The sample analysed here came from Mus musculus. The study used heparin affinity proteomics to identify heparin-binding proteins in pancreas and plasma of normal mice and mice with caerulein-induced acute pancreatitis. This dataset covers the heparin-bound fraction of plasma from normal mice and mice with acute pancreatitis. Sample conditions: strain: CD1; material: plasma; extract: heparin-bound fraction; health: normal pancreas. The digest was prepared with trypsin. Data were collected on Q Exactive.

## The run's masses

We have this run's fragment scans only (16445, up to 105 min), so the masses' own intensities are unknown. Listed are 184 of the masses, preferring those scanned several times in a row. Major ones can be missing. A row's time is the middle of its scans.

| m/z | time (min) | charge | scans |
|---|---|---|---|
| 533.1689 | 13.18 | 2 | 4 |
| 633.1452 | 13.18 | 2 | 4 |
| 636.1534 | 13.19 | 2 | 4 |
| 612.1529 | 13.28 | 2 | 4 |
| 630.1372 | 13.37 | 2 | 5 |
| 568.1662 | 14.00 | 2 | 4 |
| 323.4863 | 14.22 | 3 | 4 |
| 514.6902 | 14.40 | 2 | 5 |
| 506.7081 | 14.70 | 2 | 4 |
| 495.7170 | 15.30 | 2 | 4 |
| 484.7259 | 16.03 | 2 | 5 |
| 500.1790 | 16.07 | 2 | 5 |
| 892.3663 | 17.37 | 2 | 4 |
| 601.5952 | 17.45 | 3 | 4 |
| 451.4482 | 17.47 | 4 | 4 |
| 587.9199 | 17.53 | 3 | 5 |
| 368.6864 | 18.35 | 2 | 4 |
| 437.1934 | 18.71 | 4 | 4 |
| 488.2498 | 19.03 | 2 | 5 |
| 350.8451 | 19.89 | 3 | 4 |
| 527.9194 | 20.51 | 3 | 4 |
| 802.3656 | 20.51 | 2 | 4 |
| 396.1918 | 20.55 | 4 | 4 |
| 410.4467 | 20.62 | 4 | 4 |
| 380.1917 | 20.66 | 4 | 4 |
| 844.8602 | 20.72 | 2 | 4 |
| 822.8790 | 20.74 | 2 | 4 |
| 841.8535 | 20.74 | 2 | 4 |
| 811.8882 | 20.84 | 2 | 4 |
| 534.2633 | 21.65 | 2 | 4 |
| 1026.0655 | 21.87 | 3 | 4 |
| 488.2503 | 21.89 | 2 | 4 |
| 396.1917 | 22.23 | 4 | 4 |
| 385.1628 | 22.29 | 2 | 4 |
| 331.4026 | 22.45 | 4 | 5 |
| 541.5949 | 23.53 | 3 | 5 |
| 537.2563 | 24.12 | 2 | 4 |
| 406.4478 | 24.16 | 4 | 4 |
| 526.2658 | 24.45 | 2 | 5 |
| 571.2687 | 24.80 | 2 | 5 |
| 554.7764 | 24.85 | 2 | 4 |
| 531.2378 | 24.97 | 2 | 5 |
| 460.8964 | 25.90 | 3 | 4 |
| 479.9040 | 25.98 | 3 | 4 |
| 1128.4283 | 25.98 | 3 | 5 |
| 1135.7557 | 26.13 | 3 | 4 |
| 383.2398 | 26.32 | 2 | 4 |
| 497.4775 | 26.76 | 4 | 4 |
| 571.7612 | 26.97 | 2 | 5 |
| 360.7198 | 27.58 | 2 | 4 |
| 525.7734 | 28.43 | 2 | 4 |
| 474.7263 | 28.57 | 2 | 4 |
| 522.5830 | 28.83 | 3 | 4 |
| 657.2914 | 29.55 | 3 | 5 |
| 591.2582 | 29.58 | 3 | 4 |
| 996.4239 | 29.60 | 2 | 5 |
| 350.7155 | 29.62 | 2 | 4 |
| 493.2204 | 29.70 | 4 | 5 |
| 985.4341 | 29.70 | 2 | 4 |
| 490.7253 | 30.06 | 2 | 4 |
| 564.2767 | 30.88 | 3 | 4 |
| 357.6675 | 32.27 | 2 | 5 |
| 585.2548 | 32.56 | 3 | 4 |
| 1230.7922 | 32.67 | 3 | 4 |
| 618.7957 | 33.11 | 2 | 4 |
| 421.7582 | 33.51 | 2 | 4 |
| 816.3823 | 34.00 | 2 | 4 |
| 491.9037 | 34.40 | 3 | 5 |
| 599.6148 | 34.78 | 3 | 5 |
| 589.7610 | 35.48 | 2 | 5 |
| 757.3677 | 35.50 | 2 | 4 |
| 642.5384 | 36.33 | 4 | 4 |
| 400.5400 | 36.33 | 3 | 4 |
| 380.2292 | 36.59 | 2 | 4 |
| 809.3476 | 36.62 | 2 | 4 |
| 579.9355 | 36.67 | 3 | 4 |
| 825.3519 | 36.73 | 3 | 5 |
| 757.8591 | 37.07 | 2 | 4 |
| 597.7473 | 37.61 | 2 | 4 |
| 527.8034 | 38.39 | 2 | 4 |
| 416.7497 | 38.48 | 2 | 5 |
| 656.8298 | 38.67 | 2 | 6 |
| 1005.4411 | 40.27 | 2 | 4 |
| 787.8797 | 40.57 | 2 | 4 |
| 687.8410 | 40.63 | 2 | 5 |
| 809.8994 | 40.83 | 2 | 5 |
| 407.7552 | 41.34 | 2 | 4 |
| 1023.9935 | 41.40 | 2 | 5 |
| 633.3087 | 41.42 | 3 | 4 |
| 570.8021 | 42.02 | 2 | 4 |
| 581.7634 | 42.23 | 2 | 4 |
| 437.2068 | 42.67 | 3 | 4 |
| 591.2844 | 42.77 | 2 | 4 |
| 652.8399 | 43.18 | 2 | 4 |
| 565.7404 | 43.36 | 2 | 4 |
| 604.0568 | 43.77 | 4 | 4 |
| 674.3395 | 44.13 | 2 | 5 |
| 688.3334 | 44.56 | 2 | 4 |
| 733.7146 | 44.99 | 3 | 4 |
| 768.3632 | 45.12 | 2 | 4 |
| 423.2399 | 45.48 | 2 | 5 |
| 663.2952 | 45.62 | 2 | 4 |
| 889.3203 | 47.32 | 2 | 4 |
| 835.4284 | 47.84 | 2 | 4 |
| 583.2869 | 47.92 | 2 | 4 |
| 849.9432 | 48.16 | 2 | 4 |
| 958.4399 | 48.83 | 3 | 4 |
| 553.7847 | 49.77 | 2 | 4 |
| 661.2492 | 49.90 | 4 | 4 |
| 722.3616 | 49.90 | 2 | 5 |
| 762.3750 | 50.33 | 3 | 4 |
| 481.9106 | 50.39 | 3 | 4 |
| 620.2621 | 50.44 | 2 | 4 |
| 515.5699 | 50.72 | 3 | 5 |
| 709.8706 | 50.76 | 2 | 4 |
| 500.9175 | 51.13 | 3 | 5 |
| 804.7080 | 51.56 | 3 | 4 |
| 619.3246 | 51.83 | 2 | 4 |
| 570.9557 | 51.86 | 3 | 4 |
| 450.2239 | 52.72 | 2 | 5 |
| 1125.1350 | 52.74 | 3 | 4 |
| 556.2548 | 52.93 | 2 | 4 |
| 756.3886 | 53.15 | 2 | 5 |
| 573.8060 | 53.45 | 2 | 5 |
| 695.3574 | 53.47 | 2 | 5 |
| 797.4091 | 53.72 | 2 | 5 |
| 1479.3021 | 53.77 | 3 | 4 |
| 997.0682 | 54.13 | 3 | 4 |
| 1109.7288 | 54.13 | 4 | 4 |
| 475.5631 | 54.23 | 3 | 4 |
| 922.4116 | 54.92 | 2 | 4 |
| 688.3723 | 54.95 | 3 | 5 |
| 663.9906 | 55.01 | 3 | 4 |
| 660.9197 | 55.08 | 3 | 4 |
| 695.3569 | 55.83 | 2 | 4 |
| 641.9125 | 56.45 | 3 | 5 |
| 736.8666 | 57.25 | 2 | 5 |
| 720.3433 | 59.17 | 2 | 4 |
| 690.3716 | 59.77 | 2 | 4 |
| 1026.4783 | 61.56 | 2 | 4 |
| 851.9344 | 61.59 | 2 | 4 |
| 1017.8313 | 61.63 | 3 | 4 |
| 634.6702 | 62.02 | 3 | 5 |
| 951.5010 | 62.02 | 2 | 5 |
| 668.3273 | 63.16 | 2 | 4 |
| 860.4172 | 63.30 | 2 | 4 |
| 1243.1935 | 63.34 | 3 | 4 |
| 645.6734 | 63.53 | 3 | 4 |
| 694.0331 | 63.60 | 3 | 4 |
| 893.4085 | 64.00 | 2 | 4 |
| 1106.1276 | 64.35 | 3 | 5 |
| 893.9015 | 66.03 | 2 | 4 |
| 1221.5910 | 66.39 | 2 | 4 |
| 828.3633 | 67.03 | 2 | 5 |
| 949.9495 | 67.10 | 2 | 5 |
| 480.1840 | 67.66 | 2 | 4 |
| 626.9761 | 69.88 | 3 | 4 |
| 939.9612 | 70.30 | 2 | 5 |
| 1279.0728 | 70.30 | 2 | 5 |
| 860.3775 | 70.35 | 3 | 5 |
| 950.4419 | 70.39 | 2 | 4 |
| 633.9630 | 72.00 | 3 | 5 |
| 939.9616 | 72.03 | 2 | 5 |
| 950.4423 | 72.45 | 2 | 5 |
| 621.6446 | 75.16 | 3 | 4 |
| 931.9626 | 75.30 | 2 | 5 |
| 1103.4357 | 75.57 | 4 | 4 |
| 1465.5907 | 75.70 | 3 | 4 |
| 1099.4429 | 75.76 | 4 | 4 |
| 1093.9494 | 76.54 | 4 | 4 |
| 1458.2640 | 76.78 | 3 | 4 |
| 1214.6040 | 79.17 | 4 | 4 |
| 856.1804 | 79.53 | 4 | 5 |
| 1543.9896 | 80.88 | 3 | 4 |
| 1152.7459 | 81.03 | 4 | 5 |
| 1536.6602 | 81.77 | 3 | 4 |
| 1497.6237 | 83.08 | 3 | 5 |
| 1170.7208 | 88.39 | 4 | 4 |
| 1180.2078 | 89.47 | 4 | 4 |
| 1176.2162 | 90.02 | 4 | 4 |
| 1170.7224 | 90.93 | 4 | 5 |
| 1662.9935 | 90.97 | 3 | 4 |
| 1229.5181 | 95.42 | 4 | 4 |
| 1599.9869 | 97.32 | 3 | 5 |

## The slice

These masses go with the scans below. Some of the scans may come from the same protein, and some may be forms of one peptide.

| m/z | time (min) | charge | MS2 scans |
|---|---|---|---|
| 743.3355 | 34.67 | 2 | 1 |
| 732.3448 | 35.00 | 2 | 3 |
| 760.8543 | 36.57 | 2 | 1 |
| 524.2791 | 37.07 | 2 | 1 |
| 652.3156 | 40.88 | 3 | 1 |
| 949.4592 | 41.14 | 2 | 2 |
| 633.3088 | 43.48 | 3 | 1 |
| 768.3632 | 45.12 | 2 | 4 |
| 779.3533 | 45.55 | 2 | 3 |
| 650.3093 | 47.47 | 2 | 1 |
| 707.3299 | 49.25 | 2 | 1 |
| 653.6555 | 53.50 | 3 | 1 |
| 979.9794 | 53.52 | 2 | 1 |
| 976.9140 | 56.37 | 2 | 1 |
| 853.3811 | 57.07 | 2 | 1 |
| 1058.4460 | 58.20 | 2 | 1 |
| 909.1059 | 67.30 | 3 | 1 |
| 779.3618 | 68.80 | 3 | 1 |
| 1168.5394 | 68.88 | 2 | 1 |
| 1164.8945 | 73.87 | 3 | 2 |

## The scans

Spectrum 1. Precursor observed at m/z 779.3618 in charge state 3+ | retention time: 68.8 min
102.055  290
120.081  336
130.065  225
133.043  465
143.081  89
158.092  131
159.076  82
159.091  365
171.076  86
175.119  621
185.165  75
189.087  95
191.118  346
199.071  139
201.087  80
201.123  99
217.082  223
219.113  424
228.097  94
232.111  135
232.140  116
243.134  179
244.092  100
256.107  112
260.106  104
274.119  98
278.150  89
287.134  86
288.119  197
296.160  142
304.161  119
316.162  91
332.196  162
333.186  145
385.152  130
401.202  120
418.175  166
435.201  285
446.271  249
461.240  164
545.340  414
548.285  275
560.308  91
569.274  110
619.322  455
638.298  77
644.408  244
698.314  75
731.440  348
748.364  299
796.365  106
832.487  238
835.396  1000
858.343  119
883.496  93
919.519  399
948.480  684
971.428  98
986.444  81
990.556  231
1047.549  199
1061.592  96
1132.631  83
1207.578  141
Peptide call: WSEPPTC[Carbamidomethyl]LSAC[Carbamidomethyl]VISEAIMER (confident)
Protein: Complement factor H-related 1 (Cfhr1, Q61406)
Fragment matches: 835.396 [y7]; 948.480 [y8]; 175.119 [y1]; 133.043 [C(cam) immonium]; 619.322 [y5]; 159.091 [W immonium]; 748.364 [y6]; 102.055 [E immonium]; 435.201 [y3]; 548.285 [y4]; 217.082 [int SE]; 1047.549 [y9]; 288.119 [int SEA]; 418.175 [y3-NH3]; 296.160 [int PPT]; 1207.578 [y10]; 199.071 [int SE-H2O]; 232.111 [int C[Carbamidomethyl]V-CO]; 158.092 [y1-NH3]; 385.152 [b3-H2O]; 401.202 [int ISEA]; 858.343 [b7]; 304.161 [y2]; 256.107 [b2-H2O]; 569.274 [int PPTC[Carbamidomethyl]L]; 260.106 [int C[Carbamidomethyl]V]; 201.123 [int LS]; 971.428 [b8]; 274.119 [b2]; 189.087 [int SE-CO]; 278.150 [int PPT-H2O]; 287.134 [y2-NH3]; 159.076 [int SA]; 201.087 [int EA]; 698.314 [b6]
Probable second peptide in the scan: AFLEVNEEGSEAAASTSVVITGR (3+, m/z 779.72): 219.113 [b2]; 232.140 [y2]; 332.196 [b3]; 333.186 [y3]; 446.271 [y4]; 461.240 [b4]; 545.340 [y5]; 560.308 [b5]; 644.408 [y6]; 731.440 [y7]; 832.487 [y8]; 919.519 [y9]; 990.556 [y10]; 1061.592 [y11]; 1132.631 [y12]

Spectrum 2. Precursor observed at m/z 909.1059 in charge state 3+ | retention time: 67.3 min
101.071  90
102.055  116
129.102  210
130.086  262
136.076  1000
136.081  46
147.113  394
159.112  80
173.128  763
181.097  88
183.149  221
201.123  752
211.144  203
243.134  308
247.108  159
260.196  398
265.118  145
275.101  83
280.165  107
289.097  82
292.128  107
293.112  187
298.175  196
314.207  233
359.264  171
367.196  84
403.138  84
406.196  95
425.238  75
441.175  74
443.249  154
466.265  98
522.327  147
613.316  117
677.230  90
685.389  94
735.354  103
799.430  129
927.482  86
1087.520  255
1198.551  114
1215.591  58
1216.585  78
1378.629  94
Peptide call: SLLEYEPLSSVEYQC[Carbamidomethyl]QNYYVLK (confident)
Protein: Complement factor H-related 1 (Cfhr1, Q61406)
Fragment matches: 136.076 [Y immonium]; 173.128 [a2]; 201.123 [b2]; 260.196 [y2]; 147.113 [y1]; 243.134 [int LE]; 130.086 [y1-NH3]; 1087.520 [y8]; 314.207 [b3]; 183.149 [int PL-CO]; 129.102 [y1-H2O]; 211.144 [int PL]; 298.175 [int PLS]; 293.112 [int EY]; 359.264 [y3]; 443.249 [b4]; 522.327 [y4]; 265.118 [int EY-CO]; 799.430 [y6]; 613.316 [int PLSSVE]; 102.055 [E immonium]; 1198.551 [y9-NH3]; 280.165 [int PLS-H2O]; 292.128 [int YQ]; 735.354 [b6]; 406.196 [int LEY]; 685.389 [y5]; 101.071 [Q immonium]; 927.482 [y7]; 403.138 [int C[Carbamidomethyl]QN]; 275.101 [int EY-H2O]; 289.097 [int QC[Carbamidomethyl]]; 425.238 [b4-H2O]; 441.175 [int NYY]

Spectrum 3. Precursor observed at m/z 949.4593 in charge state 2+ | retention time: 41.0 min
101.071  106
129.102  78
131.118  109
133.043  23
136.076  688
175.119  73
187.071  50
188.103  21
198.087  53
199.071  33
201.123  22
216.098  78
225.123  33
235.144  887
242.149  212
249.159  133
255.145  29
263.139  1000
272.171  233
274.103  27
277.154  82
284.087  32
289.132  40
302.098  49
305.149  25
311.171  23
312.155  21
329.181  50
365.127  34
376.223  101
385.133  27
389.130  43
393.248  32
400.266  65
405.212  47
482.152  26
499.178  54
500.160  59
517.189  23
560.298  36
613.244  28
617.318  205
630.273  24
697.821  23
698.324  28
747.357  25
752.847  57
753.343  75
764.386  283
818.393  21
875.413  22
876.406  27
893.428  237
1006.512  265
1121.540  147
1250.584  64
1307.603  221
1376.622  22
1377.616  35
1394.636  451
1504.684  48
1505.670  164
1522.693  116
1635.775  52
Peptide call: VYIQSGEDIEFGC[Carbamidomethyl]KPR (confident)
Protein: Complement factor H-related 1 (Cfhr1, Q61406)
Fragment matches: 263.139 [b2]; 235.144 [a2]; 136.076 [Y immonium]; 1394.636 [y12]; 764.386 [y6]; 1006.512 [y8]; 893.428 [y7]; 272.171 [y2]; 1307.603 [y11]; 242.149 [int IQ]; 617.318 [y5]; 1505.670 [y13-NH3]; 1121.540 [y9]; 249.159 [int YI-CO]; 1522.693 [y13]; 101.071 [Q immonium]; 376.223 [b3]; 277.154 [int YI]; 216.098 [int QS]; 753.343 [y13-NH3²⁺]; 175.119 [y1]; 400.266 [y3]; 1250.584 [y10]; 752.847 [y13-H2O²⁺]; 198.087 [int QS-H2O]; 1635.775 [y14]; 187.071 [int GE]; 329.181 [int IQS]; 302.098 [int GED]; 1504.684 [y13-H2O]; 405.212 [int YIQ]; 389.130 [int SGED]; 289.132 [int C[Carbamidomethyl]K]; 560.298 [y4]; 1377.616 [y12-NH3]; 365.127 [int FGC[Carbamidomethyl]]; 284.087 [int GED-H2O]; 255.145 [y2-NH3]; 698.324 [y12²⁺ isotope]; 876.406 [y7-NH3]; 274.103 [int SGE]; 747.357 [y6-NH3]; 133.043 [C(cam) immonium]; 311.171 [int IQS-H2O]; 697.821 [y12²⁺]; 875.413 [y7-H2O]; 1376.622 [y12-H2O]; 818.393 [y14²⁺]; 188.103 [int QS-CO]

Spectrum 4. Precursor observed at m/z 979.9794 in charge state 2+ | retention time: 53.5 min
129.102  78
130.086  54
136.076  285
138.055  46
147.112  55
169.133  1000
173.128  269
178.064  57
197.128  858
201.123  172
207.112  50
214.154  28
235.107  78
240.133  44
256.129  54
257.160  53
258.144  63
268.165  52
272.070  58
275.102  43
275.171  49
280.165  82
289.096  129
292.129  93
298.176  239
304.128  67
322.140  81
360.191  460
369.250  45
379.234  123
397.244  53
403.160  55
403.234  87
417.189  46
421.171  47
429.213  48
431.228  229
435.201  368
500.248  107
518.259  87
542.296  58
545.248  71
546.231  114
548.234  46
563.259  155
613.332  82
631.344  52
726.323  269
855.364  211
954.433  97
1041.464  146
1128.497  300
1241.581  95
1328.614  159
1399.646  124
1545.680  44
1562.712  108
Peptide call: SLPVYASLSSVEYQC[Carbamidomethyl]QK (confident)
Protein: Complement factor H-related 1 (Cfhr1, Q61406)
Fragment matches: 169.133 [int PV-CO]; 197.128 [int PV]; 360.191 [int PVY]; 435.201 [y3]; 1128.497 [y9]; 136.076 [Y immonium]; 726.323 [y5]; 173.128 [a2]; 298.176 [b3]; 431.228 [int PVYA]; 855.364 [y6]; 201.123 [b2]; 1328.614 [y11]; 563.259 [y4]; 1041.464 [y8]; 289.096 [int QC[Carbamidomethyl]]; 1399.646 [y12]; 379.234 [b4-H2O]; 546.231 [y4-NH3]; 1562.712 [y13]; 954.433 [y7]; 1241.581 [y10]; 292.129 [int YQ]; 518.259 [int PVYAS]; 613.332 [b6-H2O]; 280.165 [b3-H2O]; 322.140 [int YAS]; 235.107 [int YA]; 129.102 [y1-H2O]; 545.248 [y4-H2O]; 304.128 [int YAS-H2O]; 258.144 [y2-NH3]; 542.296 [b5-H2O]; 403.160 [int EYQ-H2O]; 147.112 [y1]; 130.086 [y1-NH3]; 257.160 [y2-H2O]; 397.244 [b4]; 631.344 [b6]; 207.112 [int YA-CO]; 275.171 [y2]; 421.171 [int EYQ]; 417.189 [y3-H2O]; 369.250 [a4]; 1545.680 [y13-NH3]

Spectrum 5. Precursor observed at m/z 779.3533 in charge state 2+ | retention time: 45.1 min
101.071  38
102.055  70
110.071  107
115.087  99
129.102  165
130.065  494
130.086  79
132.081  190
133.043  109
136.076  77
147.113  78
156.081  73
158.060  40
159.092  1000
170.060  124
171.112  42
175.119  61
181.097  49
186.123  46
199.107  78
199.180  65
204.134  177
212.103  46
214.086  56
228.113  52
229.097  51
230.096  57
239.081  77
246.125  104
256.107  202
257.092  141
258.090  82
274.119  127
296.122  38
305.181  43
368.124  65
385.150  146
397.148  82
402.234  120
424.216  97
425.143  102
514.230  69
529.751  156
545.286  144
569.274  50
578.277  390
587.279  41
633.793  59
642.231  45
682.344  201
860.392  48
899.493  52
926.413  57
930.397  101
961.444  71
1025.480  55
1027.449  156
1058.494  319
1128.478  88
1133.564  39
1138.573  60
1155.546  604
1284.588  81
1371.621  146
Peptide call: unidentified

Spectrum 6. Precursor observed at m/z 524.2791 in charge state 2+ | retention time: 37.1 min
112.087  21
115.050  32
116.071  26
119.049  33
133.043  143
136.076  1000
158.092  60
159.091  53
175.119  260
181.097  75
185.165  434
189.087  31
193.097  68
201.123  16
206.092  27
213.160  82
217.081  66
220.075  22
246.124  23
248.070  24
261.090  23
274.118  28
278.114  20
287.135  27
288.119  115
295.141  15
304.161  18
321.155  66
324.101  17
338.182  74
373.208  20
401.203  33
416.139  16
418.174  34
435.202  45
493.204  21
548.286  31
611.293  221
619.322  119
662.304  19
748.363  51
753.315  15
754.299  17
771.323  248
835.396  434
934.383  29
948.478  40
Compared with scan 1, this peptide measures about 1288.52 Da lighter. The peaks in common include scan 1's y1, y2, y3, y4, y5, y6, y7 and y8.
Peptide call: VISEAIMER (confident)
Protein: Complement factor H-related 1 (Cfhr1, Q61406)
Fragment matches: 185.165 [a2]; 835.396 [y7]; 175.119 [y1]; 619.322 [y5]; 288.119 [int SEA]; 213.160 [b2]; 158.092 [y1-NH3]; 748.363 [y6]; 435.202 [y3]; 948.478 [y8]; 418.174 [y3-NH3]; 401.203 [int ISEA]; 548.286 [y4]; 287.135 [y2-NH3]; 112.087 [R-NH3 immonium]; 304.161 [y2]

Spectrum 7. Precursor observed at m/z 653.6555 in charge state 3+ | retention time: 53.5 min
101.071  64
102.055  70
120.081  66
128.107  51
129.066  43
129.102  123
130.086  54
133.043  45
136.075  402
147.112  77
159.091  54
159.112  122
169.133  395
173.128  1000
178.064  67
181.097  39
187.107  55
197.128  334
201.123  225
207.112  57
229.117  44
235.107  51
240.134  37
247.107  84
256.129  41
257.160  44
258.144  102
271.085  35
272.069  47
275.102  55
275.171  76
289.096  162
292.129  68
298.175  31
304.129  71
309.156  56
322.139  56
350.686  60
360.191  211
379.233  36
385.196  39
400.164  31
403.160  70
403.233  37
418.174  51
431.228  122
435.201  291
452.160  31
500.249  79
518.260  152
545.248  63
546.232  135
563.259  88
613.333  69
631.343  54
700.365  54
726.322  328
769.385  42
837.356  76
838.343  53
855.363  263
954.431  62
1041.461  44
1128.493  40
The same neutral mass as scan 4, in a different charge state and at about the same time. Shared peaks include that scan's y2, y3, y4, y5, y6, y7, y8 and y9.
Peptide call: SLPVYASLSSVEYQC[Carbamidomethyl]QK (confident)
Protein: Complement factor H-related 1 (Cfhr1, Q61406)
Fragment matches: 173.128 [a2]; 136.075 [Y immonium]; 169.133 [int PV-CO]; 197.128 [int PV]; 726.322 [y5]; 435.201 [y3]; 855.363 [y6]; 201.123 [b2]; 360.191 [int PVY]; 289.096 [int QC[Carbamidomethyl]]; 518.260 [int PVYAS]; 546.232 [y4-NH3]; 129.102 [y1-H2O]; 159.112 [int SV-CO]; 431.228 [int PVYA]; 258.144 [y2-NH3]; 563.259 [y4]; 147.112 [y1]; 275.171 [y2]; 837.356 [y6-H2O]; 304.129 [int YAS-H2O]; 102.055 [E immonium]; 613.333 [b6-H2O]; 292.129 [int YQ]; 101.071 [Q immonium]; 545.248 [y4-H2O]; 954.431 [y7]; 207.112 [int YA-CO]; 322.139 [int YAS]; 187.107 [int SV]; 130.086 [y1-NH3]; 631.343 [b6]; 700.365 [b7-H2O]; 838.343 [y6-NH3]; 418.174 [y3-NH3]; 235.107 [int YA]; 133.043 [C(cam) immonium]; 257.160 [y2-H2O]; 1041.461 [y8]; 229.117 [int VE]; 1128.493 [y9]; 379.233 [b4-H2O]; 452.160 [int YQC[Carbamidomethyl]]; 298.175 [b3]

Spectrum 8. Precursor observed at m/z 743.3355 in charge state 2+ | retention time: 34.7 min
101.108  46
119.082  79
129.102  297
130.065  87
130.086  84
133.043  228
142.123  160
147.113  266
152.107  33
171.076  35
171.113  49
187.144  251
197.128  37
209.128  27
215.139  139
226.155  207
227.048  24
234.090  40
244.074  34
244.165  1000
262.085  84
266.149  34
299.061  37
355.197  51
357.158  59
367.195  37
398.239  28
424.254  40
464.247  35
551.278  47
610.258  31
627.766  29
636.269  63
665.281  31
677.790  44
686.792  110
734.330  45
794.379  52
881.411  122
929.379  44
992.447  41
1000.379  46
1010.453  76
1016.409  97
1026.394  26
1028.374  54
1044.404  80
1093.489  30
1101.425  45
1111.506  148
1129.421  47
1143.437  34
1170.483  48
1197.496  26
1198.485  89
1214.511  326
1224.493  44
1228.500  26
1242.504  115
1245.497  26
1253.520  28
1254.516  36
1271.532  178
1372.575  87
Peptide call: no peptide assigned

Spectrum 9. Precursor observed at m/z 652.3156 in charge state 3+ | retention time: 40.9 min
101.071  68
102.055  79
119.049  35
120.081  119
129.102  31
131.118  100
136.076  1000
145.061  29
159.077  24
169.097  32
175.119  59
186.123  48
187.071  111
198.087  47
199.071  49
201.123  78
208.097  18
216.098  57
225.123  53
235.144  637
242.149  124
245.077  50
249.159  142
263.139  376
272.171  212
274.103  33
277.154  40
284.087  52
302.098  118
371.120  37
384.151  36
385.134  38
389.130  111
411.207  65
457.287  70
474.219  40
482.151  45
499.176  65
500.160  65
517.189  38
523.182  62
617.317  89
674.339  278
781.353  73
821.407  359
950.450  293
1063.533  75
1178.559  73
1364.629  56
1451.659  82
Against scan 3, this peptide measures about 57.02 Da heavier. Shared peaks include scan 3's b2, y1 and y2. Shifted by that mass: that scan's y3 to 457.287, y4 to 617.317, y5 to 674.339, y6 to 821.407, y7 to 950.450.
Peptide call: VYIQSGEDIEFGC[Carbamidomethyl]K[Carbamidomethyl]PR (probable)
Protein: Complement factor H-related 1 (Cfhr1, Q61406)
Fragment matches: 136.076 [Y immonium]; 235.144 [a2]; 263.139 [b2]; 821.407 [y6]; 950.450 [y7]; 674.339 [y5]; 272.171 [y2]; 249.159 [int YI-CO]; 242.149 [int IQ]; 120.081 [F immonium]; 302.098 [int GED]; 187.071 [int GE]; 389.130 [int SGED]; 617.317 [y4]; 1451.659 [y12]; 102.055 [E immonium]; 1063.533 [y8]; 1178.559 [y9]; 781.353 [y13-H2O²⁺]; 457.287 [y3]; 101.071 [Q immonium]; 411.207 [y6²⁺]; 175.119 [y1]; 216.098 [int QS]; 1364.629 [y11]; 284.087 [int GED-H2O]; 245.077 [int ED]; 198.087 [int QS-H2O]; 277.154 [int YI]; 274.103 [int SGE]; 145.061 [int SG]; 159.077 [int GE-CO]

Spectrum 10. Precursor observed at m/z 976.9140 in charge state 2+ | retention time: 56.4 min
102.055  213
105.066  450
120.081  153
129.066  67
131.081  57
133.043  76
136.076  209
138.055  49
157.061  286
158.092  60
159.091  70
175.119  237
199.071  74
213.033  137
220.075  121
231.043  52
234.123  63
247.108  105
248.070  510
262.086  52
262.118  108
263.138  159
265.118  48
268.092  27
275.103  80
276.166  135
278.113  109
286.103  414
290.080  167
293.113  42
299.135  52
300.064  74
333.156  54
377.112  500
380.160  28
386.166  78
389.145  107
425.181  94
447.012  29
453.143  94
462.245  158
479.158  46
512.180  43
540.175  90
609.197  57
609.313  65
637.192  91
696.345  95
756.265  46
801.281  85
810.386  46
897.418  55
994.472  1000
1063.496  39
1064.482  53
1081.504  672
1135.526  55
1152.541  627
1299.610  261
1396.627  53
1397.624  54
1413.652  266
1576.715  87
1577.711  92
Peptide call: SC[Carbamidomethyl]EYNFASPSNSFWTR (confident)
Protein: Complement factor H-related 1 (Cfhr1, Q61406)
Fragment matches: 994.472 [y8]; 1081.504 [y9]; 1152.541 [y10]; 248.070 [b2]; 377.112 [b3]; 1413.652 [y12]; 1299.610 [y11]; 175.119 [y1]; 102.055 [E immonium]; 136.076 [Y immonium]; 290.080 [int C[Carbamidomethyl]E]; 462.245 [y3]; 120.081 [F immonium]; 276.166 [y2]; 220.075 [a2]; 278.113 [int YN]; 262.118 [int NF]; 696.345 [y5]; 453.143 [int C[Carbamidomethyl]EY]; 425.181 [int YNF]; 1577.711 [y13 isotope]; 637.192 [b5-NH3]; 540.175 [b4]; 1576.715 [y13]; 801.281 [b6]; 275.103 [int EY-H2O]; 386.166 [int SPSN]; 133.043 [C(cam) immonium]; 159.091 [W immonium]; 609.313 [y4]; 234.123 [int NF-CO]; 158.092 [y1-NH3]; 897.418 [y7]; 333.156 [int NFA]; 1397.624 [y12-NH3 isotope]; 1064.482 [y9-NH3]; 1396.627 [y12-NH3]; 299.135 [int PSN]; 262.086 [int C[Carbamidomethyl]E-CO]; 265.118 [int EY-CO]; 810.386 [y6]; 512.180 [a4]; 293.113 [int EY]; 1063.496 [y9-H2O]

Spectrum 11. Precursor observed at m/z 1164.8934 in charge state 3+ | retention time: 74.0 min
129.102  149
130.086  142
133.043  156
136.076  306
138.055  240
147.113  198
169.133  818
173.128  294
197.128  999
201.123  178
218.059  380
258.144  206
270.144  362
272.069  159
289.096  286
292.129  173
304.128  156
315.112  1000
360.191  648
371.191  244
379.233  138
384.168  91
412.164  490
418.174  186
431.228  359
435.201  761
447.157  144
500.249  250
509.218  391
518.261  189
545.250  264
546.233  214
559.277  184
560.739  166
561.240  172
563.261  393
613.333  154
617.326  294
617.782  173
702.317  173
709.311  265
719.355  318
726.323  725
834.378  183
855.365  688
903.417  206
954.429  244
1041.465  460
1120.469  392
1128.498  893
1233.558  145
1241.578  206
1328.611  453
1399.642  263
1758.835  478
Relative to scan 7, the neutral mass is about 1533.71 Da heavier. Shared peaks include scan 7's y1, y3, y4, y5, y6, y7, y8 and y9.
Peptide call: C[Carbamidomethyl]GPPPPIDNGDITSLSLPVYASLSSVEYQC[Carbamidomethyl]QK (confident)
Protein: Complement factor H-related 1 (Cfhr1, Q61406)
Fragment matches: 315.112 [b3]; 197.128 [int PV]; 1128.498 [y9]; 169.133 [int PV-CO]; 435.201 [y3]; 726.323 [y5]; 855.365 [y6]; 360.191 [int PVY]; 412.164 [b4]; 1758.835 [y15]; 1041.465 [y8]; 1328.611 [y11]; 563.261 [y4]; 1120.469 [b11]; 509.218 [b5]; 218.059 [b2]; 431.228 [int PVYA]; 719.355 [b7]; 136.076 [Y immonium]; 173.128 [int SL-CO]; 617.326 [int PPPPID]; 289.096 [int QC[Carbamidomethyl]]; 545.250 [y4-H2O]; 1399.642 [y12]; 954.429 [y7]; 546.233 [y4-NH3]; 1241.578 [y10]; 258.144 [y2-NH3]; 147.113 [y1]; 518.261 [int PVYAS]; 418.174 [y3-NH3]; 834.378 [b8]; 201.123 [int SL]; 292.129 [int YQ]; 133.043 [a1]; 129.102 [y1-H2O]; 1233.558 [b12]; 130.086 [y1-NH3]; 384.168 [a4]

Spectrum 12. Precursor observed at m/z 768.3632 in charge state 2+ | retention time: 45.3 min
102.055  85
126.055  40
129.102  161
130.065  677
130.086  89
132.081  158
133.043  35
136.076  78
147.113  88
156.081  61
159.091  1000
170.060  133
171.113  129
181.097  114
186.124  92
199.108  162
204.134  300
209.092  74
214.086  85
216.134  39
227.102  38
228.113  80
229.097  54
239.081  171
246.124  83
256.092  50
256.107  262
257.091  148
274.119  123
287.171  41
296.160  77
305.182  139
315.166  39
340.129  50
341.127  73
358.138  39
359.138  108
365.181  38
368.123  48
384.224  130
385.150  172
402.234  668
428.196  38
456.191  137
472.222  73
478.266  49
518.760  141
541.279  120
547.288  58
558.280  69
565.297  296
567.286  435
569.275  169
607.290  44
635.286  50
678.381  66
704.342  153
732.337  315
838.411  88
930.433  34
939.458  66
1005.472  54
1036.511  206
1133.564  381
Peptide call: WSEPPTC[Carbamidomethyl]IYPTGK (confident)
Protein: Complement factor H-related 1 (Cfhr1, Q61406)
Fragment matches: 159.091 [W immonium]; 402.234 [y4]; 567.286 [y10²⁺]; 1133.564 [y10]; 732.337 [int PPTC[Carbamidomethyl]IY]; 204.134 [y2]; 565.297 [y5]; 256.107 [b2-H2O]; 1036.511 [y9]; 385.150 [b3-H2O]; 569.275 [int PPTC[Carbamidomethyl]I]; 199.108 [int PT]; 129.102 [y1-H2O]; 518.760 [y9²⁺]; 305.182 [y3]; 456.191 [int PPTC[Carbamidomethyl]]; 384.224 [y4-H2O]; 171.113 [int PT-CO]; 274.119 [b2]; 181.097 [int PT-H2O]; 359.138 [int PTC[Carbamidomethyl]]; 186.124 [y2-H2O]; 130.086 [y1-NH3]; 147.113 [y1]; 838.411 [y7]; 102.055 [E immonium]; 246.124 [a2]; 136.076 [Y immonium]; 296.160 [int PPT]; 209.092 [int EP-H2O]; 472.222 [int PTC[Carbamidomethyl]I]; 341.127 [int PTC[Carbamidomethyl]-H2O]; 558.280 [y10-H2O²⁺]; 678.381 [y6]; 939.458 [y8]; 547.288 [y5-H2O]; 635.286 [int PTC[Carbamidomethyl]IY]; 287.171 [y3-H2O]; 227.102 [int EP]; 133.043 [C(cam) immonium]

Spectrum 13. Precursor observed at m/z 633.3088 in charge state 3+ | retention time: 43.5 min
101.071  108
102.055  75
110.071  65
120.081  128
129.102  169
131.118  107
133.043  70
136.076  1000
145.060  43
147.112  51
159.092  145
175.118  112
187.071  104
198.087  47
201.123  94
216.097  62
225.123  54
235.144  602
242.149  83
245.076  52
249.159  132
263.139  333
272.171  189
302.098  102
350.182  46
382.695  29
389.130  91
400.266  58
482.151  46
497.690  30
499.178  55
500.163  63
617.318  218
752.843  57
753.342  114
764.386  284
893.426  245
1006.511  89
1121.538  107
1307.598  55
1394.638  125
The same neutral mass as scan 3, in a different charge state, but 3 min later. The peaks in common include scan 3's y3, y5, y6, y7, y8, y9, y11 and y12.
Peptide call: VYIQSGEDIEFGC[Carbamidomethyl]KPR (confident)
Protein: Complement factor H-related 1 (Cfhr1, Q61406)
Fragment matches: 136.076 [Y immonium]; 235.144 [a2]; 263.139 [b2]; 764.386 [y6]; 893.426 [y7]; 617.318 [y5]; 272.171 [y2]; 120.081 [F immonium]; 1394.638 [y12]; 753.342 [y13-NH3²⁺]; 175.118 [y1]; 101.071 [Q immonium]; 1121.538 [y9]; 187.071 [int GE]; 302.098 [int GED]; 389.130 [int SGED]; 1006.511 [y8]; 242.149 [int IQ]; 102.055 [E immonium]; 133.043 [C(cam) immonium]; 216.097 [int QS]; 400.266 [y3]; 752.843 [y13-H2O²⁺]; 1307.598 [y11]; 245.076 [int ED]; 198.087 [int QS-H2O]; 145.060 [int SG]; 382.695 [y6²⁺]

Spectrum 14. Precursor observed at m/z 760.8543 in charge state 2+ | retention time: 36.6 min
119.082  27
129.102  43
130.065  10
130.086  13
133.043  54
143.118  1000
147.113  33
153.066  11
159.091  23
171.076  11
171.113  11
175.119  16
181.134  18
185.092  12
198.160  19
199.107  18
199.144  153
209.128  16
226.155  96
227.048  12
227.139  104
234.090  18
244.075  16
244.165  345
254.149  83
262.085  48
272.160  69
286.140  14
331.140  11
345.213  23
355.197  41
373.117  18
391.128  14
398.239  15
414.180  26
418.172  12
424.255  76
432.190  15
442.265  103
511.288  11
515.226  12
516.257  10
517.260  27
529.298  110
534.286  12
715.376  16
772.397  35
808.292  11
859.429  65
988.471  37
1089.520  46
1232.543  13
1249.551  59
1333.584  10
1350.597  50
Peptide call: [Carbamidomethyl]-ITC[Carbamidomethyl]TESGWSPTPK (probable)
Protein: Complement factor H-related 1 (Cfhr1, Q61406)
Fragment matches: 143.118 [a1]; 244.165 [y2]; 529.298 [y5]; 227.139 [y2-NH3]; 442.265 [y4]; 226.155 [y2-H2O]; 254.149 [b2-H2O]; 424.255 [y4-H2O]; 272.160 [b2]; 859.429 [y8]; 1249.551 [y11]; 133.043 [C(cam) immonium]; 1350.597 [y12]; 262.085 [int TC[Carbamidomethyl]]; 1089.520 [y10]; 129.102 [y1-H2O]; 988.471 [y9]; 772.397 [y7]; 147.113 [y1]; 414.180 [b3-H2O]; 159.091 [W immonium]; 345.213 [y3]; 234.090 [int TC[Carbamidomethyl]-CO]; 373.117 [int C[Carbamidomethyl]TE-H2O]; 199.107 [int PT]; 244.075 [int TC[Carbamidomethyl]-H2O]; 715.376 [y6]; 432.190 [b3]; 391.128 [int C[Carbamidomethyl]TE]; 286.140 [int SPT]; 130.086 [y1-NH3]; 418.172 [int SGWS]; 515.226 [b4-H2O]; 185.092 [int SP]; 171.113 [b1]; 331.140 [int SGW]; 511.288 [y5-H2O]

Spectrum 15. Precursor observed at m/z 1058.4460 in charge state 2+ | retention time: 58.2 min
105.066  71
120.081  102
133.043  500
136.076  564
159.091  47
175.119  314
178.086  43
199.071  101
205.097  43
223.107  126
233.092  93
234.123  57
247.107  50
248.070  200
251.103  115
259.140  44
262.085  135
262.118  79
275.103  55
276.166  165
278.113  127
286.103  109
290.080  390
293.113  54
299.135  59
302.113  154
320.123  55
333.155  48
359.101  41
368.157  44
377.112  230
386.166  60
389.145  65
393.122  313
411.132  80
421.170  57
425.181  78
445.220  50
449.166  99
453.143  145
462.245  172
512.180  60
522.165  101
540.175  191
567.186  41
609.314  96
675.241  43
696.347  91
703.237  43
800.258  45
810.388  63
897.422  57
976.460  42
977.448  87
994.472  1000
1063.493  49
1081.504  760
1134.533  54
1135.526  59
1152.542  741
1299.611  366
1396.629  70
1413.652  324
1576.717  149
Relative to scan 10, the neutral mass is about 163.06 Da heavier. Recurring here: scan 10's y6, y7, y8, y9, y10, y11, y12 and y13. Moved by the same mass: that scan's b2 to 411.132 (b3 here), b3 to 540.175 (b4 here), b4 to 703.237 (b5 here).
Peptide call: YSC[Carbamidomethyl]EYNFASPSNSFWTR (confident)
Protein: Complement factor H-related 1 (Cfhr1, Q61406)
Fragment matches: 994.472 [y8]; 1081.504 [y9]; 1152.542 [y10]; 136.076 [Y immonium]; 133.043 [C(cam) immonium]; 290.080 [int C[Carbamidomethyl]E]; 1299.611 [y11]; 1413.652 [y12]; 175.119 [y1]; 393.122 [b3-H2O]; 377.112 [int SC[Carbamidomethyl]E]; 248.070 [int SC[Carbamidomethyl]]; 540.175 [b4]; 462.245 [y3]; 276.166 [y2]; 1576.717 [y13]; 453.143 [int C[Carbamidomethyl]EY]; 262.085 [int C[Carbamidomethyl]E-CO]; 278.113 [int YN]; 223.107 [a2]; 251.103 [b2]; 120.081 [F immonium]; 522.165 [b4-H2O]; 609.314 [y4]; 233.092 [b2-H2O]; 696.347 [y5]; 977.448 [y8-NH3]; 411.132 [b3]; 262.118 [int NF]; 425.181 [int YNF]; 1396.629 [y12-NH3]; 810.388 [y6]; 386.166 [int SPSN]; 512.180 [a4]; 299.135 [int PSN]; 897.422 [y7]; 234.123 [int NF-CO]; 275.103 [int EY-H2O]; 1134.533 [y10-H2O]; 293.113 [int EY]; 445.220 [y3-NH3]; 1063.493 [y9-H2O]; 333.155 [int NFA]; 159.091 [W immonium]; 800.258 [b6-NH3]; 259.140 [y2-NH3]; 703.237 [b5]; 675.241 [a5]; 976.460 [y8-H2O]; 567.186 [int C[Carbamidomethyl]EYN]; 359.101 [int SC[Carbamidomethyl]E-H2O]

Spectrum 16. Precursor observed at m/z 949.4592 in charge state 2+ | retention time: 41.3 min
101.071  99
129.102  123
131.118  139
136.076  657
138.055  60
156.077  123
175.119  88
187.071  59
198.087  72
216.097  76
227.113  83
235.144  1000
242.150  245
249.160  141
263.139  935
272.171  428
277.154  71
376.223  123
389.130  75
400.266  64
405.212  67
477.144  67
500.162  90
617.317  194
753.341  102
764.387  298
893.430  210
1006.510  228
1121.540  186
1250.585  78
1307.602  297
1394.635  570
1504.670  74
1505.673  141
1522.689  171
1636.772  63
Same precursor as scan 3 and at about the same time. Shared peaks include that scan's y6, y7, y8, y9, y10, y11, y12 and y13.
Peptide call: VYIQSGEDIEFGC[Carbamidomethyl]KPR (confident)
Protein: Complement factor H-related 1 (Cfhr1, Q61406)
Fragment matches: 235.144 [a2]; 263.139 [b2]; 136.076 [Y immonium]; 1394.635 [y12]; 272.171 [y2]; 764.387 [y6]; 1307.602 [y11]; 242.150 [int IQ]; 1006.510 [y8]; 893.430 [y7]; 617.317 [y5]; 1121.540 [y9]; 1522.689 [y13]; 249.160 [int YI-CO]; 1505.673 [y13-NH3]; 376.223 [b3]; 753.341 [y13-NH3²⁺]; 101.071 [Q immonium]; 175.119 [y1]; 1250.585 [y10]; 216.097 [int QS]; 389.130 [int SGED]; 1504.670 [y13-H2O]; 198.087 [int QS-H2O]; 277.154 [int YI]; 405.212 [int YIQ]; 400.266 [y3]; 187.071 [int GE]

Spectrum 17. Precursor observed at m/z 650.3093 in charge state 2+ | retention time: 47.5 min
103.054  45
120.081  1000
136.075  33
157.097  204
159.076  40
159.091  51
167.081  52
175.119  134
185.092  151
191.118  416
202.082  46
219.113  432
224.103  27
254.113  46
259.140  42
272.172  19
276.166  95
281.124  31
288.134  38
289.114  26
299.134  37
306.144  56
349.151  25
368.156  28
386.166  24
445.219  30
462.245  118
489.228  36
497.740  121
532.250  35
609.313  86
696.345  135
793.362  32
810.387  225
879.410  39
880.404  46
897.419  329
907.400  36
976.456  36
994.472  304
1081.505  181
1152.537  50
Against scan 10, the neutral mass is about 653.21 Da lighter. Recurring here: that scan's y3, y4, y5, y6, y7, y8, y9 and y10.
Peptide call: FASPSNSFWTR (confident)
Protein: Complement factor H-related 1 (Cfhr1, Q61406)
Fragment matches: 120.081 [F immonium]; 219.113 [b2]; 191.118 [a2]; 897.419 [y7]; 994.472 [y8]; 810.387 [y6]; 157.097 [int SP-CO]; 1081.505 [y9]; 185.092 [int SP]; 696.345 [y5]; 175.119 [y1]; 497.740 [y8²⁺]; 462.245 [y3]; 276.166 [y2]; 609.313 [y4]; 306.144 [b3]; 167.081 [int SP-H2O]; 159.091 [W immonium]; 1152.537 [y10]; 202.082 [int SN]; 259.140 [y2-NH3]; 159.076 [int AS]; 879.410 [y7-H2O]; 288.134 [b3-H2O]; 299.134 [int PSN]; 976.456 [y8-H2O]; 489.228 [y8-NH3²⁺]; 532.250 [y9-H2O²⁺]; 793.362 [y6-NH3]; 281.124 [int PSN-H2O]; 445.219 [y3-NH3]; 289.114 [int SNS]; 349.151 [int NSF]; 386.166 [int SPSN]

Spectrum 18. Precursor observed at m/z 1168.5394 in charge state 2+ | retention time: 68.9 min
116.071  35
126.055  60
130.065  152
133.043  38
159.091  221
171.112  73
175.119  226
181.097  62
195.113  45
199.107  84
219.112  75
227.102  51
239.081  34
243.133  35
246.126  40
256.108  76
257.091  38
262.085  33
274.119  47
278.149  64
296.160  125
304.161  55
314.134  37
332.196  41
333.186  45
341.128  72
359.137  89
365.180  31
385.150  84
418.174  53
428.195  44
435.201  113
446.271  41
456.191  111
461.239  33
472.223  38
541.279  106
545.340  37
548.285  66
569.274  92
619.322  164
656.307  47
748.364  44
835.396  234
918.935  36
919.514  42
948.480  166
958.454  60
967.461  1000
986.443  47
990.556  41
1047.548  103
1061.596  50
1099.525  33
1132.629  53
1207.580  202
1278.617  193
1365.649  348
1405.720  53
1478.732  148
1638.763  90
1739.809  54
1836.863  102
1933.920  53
The same neutral mass as scan 1, at another charge and at about the same time. The peaks in common include scan 1's y3, y4, y5, y6, y7, y8, y9 and y10.
Peptide call: WSEPPTC[Carbamidomethyl]LSAC[Carbamidomethyl]VISEAIMER (confident)
Protein: Complement factor H-related 1 (Cfhr1, Q61406)
Fragment matches: 967.461 [y17²⁺]; 1365.649 [y12]; 835.396 [y7]; 175.119 [y1]; 159.091 [W immonium]; 1207.580 [y10]; 1278.617 [y11]; 948.480 [y8]; 619.322 [y5]; 1478.732 [y13]; 296.160 [int PPT]; 435.201 [y3]; 456.191 [int PPTC[Carbamidomethyl]]; 1047.548 [y9]; 1836.863 [y16]; 569.274 [int PPTC[Carbamidomethyl]L]; 1638.763 [y14]; 359.137 [int PTC[Carbamidomethyl]]; 199.107 [int PT]; 385.150 [b3-H2O]; 256.108 [b2-H2O]; 171.112 [int PT-CO]; 341.128 [int PTC[Carbamidomethyl]-H2O]; 548.285 [y4]; 278.149 [int PPT-H2O]; 181.097 [int PT-H2O]; 958.454 [y17-H2O²⁺]; 304.161 [y2]; 1739.809 [y15]; 1933.920 [y17]; 418.174 [y3-NH3]; 227.102 [int EP]; 656.307 [int PPTC[Carbamidomethyl]LS]; 274.119 [b2]; 195.113 [int PP]; 748.364 [y6]; 246.126 [a2]; 472.223 [int PTC[Carbamidomethyl]L]; 133.043 [C(cam) immonium]; 314.134 [int SEP]; 918.935 [y16²⁺]; 262.085 [int TC[Carbamidomethyl]]
Probable second peptide in the scan: AFLEVNEEGSEAAASTSVVITGR (2+, m/z 1169.08): 219.112 [b2]; 332.196 [b3]; 333.186 [y3]; 446.271 [y4]; 461.239 [b4]; 545.340 [y5]; 919.514 [y9]; 990.556 [y10]; 1061.596 [y11]; 1132.629 [y12]; 1405.720 [y15]

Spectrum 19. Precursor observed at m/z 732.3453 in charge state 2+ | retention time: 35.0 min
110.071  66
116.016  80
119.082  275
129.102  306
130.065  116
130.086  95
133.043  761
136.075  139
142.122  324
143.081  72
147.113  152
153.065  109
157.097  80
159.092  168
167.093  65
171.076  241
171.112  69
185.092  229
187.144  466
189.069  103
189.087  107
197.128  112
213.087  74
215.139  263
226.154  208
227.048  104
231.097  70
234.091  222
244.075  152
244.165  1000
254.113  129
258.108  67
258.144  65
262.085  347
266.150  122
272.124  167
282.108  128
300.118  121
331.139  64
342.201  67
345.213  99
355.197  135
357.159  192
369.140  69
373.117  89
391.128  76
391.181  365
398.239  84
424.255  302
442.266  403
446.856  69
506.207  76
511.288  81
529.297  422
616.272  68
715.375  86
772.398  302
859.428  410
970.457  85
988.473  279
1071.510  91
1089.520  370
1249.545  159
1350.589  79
Compared with scan 14, the neutral mass is about 57.02 Da lighter. The peaks in common include that scan's y5, y6, y7, y8, y9, y10, y11 and y12. Shifted by that mass: scan 14's b2 to 215.139.
Peptide call: ITC[Carbamidomethyl]TESGWSPTPK (confident)
Protein: Complement factor H-related 1 (Cfhr1, Q61406)
Fragment matches: 244.165 [y2]; 133.043 [C(cam) immonium]; 187.144 [a2]; 529.297 [y5]; 859.428 [y8]; 442.266 [y4]; 1089.520 [y10]; 262.085 [int TC[Carbamidomethyl]]; 129.102 [y1-H2O]; 424.255 [y4-H2O]; 772.398 [y7]; 988.473 [y9]; 215.139 [b2]; 185.092 [int SP]; 234.091 [int TC[Carbamidomethyl]-CO]; 226.154 [y2-H2O]; 357.159 [b3-H2O]; 159.092 [W immonium]; 1249.545 [y11]; 244.075 [int TC[Carbamidomethyl]-H2O]; 147.113 [y1]; 197.128 [b2-H2O]; 345.213 [y3]; 130.086 [y1-NH3]; 1071.510 [y10-H2O]; 373.117 [int C[Carbamidomethyl]TE-H2O]; 715.375 [y6]; 970.457 [y9-H2O]; 511.288 [y5-H2O]; 157.097 [int SP-CO]; 1350.589 [y12]; 391.128 [int C[Carbamidomethyl]TE]; 213.087 [int TE-H2O]; 231.097 [int TE]; 616.272 [y11-H2O²⁺]; 331.139 [int SGW]

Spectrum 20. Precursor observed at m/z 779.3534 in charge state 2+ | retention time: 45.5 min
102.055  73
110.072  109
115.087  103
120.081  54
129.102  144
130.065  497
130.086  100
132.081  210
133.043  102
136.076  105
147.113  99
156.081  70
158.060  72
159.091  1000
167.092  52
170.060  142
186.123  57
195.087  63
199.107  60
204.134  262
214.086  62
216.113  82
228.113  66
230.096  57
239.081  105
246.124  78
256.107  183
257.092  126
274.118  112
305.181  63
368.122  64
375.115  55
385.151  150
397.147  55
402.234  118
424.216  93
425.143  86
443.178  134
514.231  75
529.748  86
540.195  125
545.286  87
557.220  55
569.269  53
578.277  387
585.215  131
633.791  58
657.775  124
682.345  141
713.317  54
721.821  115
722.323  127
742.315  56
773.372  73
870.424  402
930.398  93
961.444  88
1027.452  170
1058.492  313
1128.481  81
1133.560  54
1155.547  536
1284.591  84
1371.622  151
Peptide call: not identified

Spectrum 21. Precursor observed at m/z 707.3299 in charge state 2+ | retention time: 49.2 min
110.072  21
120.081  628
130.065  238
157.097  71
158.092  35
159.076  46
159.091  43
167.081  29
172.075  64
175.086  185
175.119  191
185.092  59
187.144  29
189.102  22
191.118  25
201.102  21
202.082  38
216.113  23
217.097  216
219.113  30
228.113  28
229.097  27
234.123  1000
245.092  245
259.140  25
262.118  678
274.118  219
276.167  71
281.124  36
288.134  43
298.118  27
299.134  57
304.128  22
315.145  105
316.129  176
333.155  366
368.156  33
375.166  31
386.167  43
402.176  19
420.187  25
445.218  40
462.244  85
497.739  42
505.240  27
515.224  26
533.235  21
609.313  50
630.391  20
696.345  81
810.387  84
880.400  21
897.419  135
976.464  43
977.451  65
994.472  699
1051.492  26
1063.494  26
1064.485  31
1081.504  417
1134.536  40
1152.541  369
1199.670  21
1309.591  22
Against scan 17, this peptide measures about 114.04 Da heavier. Recurring here: that scan's y4, y5, y6, y7, y8, y8²⁺, y9 and y10. Moved by the same mass: scan 17's b2 to 333.155 (b3 here), b3 to 420.187 (b4 here).
Peptide call: NFASPSNSFWTR (confident)
Protein: Complement factor H-related 1 (Cfhr1, Q61406)
Fragment matches: 234.123 [a2]; 994.472 [y8]; 262.118 [b2]; 120.081 [F immonium]; 1081.504 [y9]; 1152.541 [y10]; 333.155 [b3]; 245.092 [b2-NH3]; 175.119 [y1]; 316.129 [b3-NH3]; 897.419 [y7]; 315.145 [b3-H2O]; 462.244 [y3]; 810.387 [y6]; 696.345 [y5]; 276.167 [y2]; 157.097 [int SP-CO]; 977.451 [y8-NH3]; 185.092 [int SP]; 299.134 [int PSN]; 609.313 [y4]; 159.076 [int AS]; 288.134 [int WT]; 976.464 [y8-H2O]; 159.091 [W immonium]; 386.167 [int SPSN]; 497.739 [y8²⁺]; 1134.536 [y10-H2O]; 445.218 [y3-NH3]; 202.082 [int SN]; 281.124 [int PSN-H2O]; 158.092 [y1-NH3]; 1064.485 [y9-NH3]; 219.113 [int FA]; 167.081 [int SP-H2O]; 1063.494 [y9-H2O]; 420.187 [b4]; 259.140 [y2-NH3]; 191.118 [int FA-CO]; 533.235 [int PSNSF]; 880.400 [y7-NH3]; 402.176 [b4-H2O]

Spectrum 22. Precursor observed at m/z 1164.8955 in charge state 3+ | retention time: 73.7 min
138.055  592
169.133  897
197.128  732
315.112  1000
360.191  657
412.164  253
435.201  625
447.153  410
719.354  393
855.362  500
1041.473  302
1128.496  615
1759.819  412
Same precursor as scan 11 and at about the same time. Recurring here: scan 11's b3, b4, b7, y3, y6, y8 and y9.
Peptide call: C[Carbamidomethyl]GPPPPIDNGDITSLSLPVYASLSSVEYQC[Carbamidomethyl]QK (possible)
Protein: Complement factor H-related 1 (Cfhr1, Q61406), if the peptide is right
Fragment matches: 315.112 [b3]; 169.133 [int PV-CO]; 197.128 [int PV]; 360.191 [int PVY]; 435.201 [y3]; 1128.496 [y9]; 855.362 [y6]; 719.354 [b7]; 1041.473 [y8]; 412.164 [b4]

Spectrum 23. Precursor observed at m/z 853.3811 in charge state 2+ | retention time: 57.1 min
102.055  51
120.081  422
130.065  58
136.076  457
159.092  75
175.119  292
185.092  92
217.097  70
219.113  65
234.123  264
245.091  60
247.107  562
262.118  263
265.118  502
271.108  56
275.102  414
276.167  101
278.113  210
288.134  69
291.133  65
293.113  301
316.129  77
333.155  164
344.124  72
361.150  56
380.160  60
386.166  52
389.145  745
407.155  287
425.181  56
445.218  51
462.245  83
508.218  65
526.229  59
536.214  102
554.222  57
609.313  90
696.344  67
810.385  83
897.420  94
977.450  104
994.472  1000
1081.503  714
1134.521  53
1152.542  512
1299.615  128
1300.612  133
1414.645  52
Against scan 10, the neutral mass is about 247.07 Da lighter. Shared peaks include scan 10's y4, y5, y6, y7, y8, y9, y10 and y11. Shifted by that mass: scan 10's b4 to 293.113 (b2 here), b6 to 554.222 (b4 here).
Peptide call: EYNFASPSNSFWTR (confident)
Protein: Complement factor H-related 1 (Cfhr1, Q61406)
Fragment matches: 994.472 [y8]; 389.145 [b3-H2O]; 1081.503 [y9]; 1152.542 [y10]; 265.118 [a2]; 136.076 [Y immonium]; 120.081 [F immonium]; 275.102 [b2-H2O]; 293.113 [b2]; 175.119 [y1]; 407.155 [b3]; 234.123 [int NF-CO]; 262.118 [int NF]; 278.113 [int YN]; 333.155 [int NFA]; 1300.612 [y11 isotope]; 1299.615 [y11]; 977.450 [y8-NH3]; 536.214 [b4-H2O]; 276.167 [y2]; 897.420 [y7]; 185.092 [int SP]; 609.313 [y4]; 462.245 [y3]; 810.385 [y6]; 159.092 [W immonium]; 288.134 [int WT]; 696.344 [y5]; 219.113 [int FA]; 526.229 [a4]; 554.222 [b4]; 425.181 [int YNF]; 1134.521 [y10-H2O]; 386.166 [int SPSN]; 445.218 [y3-NH3]; 102.055 [a1]

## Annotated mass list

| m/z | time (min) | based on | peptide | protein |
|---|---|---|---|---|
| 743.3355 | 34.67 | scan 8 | unassigned | - |
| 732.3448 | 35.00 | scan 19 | ITC[Carbamidomethyl]TESGWSPTPK | Cfhr1 |
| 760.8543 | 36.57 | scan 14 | [Carbamidomethyl]-ITC[Carbamidomethyl]TESGWSPTPK | Cfhr1 |
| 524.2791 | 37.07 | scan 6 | VISEAIMER | Cfhr1 |
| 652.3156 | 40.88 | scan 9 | VYIQSGEDIEFGC[Carbamidomethyl]K[Carbamidomethyl]PR | Cfhr1 |
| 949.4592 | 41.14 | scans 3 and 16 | VYIQSGEDIEFGC[Carbamidomethyl]KPR | Cfhr1 |
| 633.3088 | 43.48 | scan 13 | VYIQSGEDIEFGC[Carbamidomethyl]KPR | Cfhr1 |
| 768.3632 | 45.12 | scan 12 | WSEPPTC[Carbamidomethyl]IYPTGK | Cfhr1 |
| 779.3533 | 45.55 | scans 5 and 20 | unassigned | - |
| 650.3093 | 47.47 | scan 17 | FASPSNSFWTR | Cfhr1 |
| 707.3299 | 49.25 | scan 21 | NFASPSNSFWTR | Cfhr1 |
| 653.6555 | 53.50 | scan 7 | SLPVYASLSSVEYQC[Carbamidomethyl]QK | Cfhr1 |
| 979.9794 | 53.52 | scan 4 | SLPVYASLSSVEYQC[Carbamidomethyl]QK | Cfhr1 |
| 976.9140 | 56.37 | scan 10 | SC[Carbamidomethyl]EYNFASPSNSFWTR | Cfhr1 |
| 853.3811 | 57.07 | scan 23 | EYNFASPSNSFWTR | Cfhr1 |
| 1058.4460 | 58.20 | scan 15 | YSC[Carbamidomethyl]EYNFASPSNSFWTR | Cfhr1 |
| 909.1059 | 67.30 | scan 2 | SLLEYEPLSSVEYQC[Carbamidomethyl]QNYYVLK | Cfhr1 |
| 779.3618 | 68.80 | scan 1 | WSEPPTC[Carbamidomethyl]LSAC[Carbamidomethyl]VISEAIMER | Cfhr1 |
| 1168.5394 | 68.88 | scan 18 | WSEPPTC[Carbamidomethyl]LSAC[Carbamidomethyl]VISEAIMER | Cfhr1 |
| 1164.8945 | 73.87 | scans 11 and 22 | C[Carbamidomethyl]GPPPPIDNGDITSLSLPVYASLSSVEYQC[Carbamidomethyl]QK | Cfhr1 |

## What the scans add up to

- Scans 1, 2, 3, 4, 6, 7, 9, 10, 11, 12, 13, 14, 15, 16, 17, 18, 19, 21 and 23: 13 peptides of Complement factor H-related 1 (Cfhr1, Q61406). These scans cover residues 58-87, 154-185, 202-214, 230-251, 263-282 and 295-310 of its 343 residues. Scan 22 may belong here too.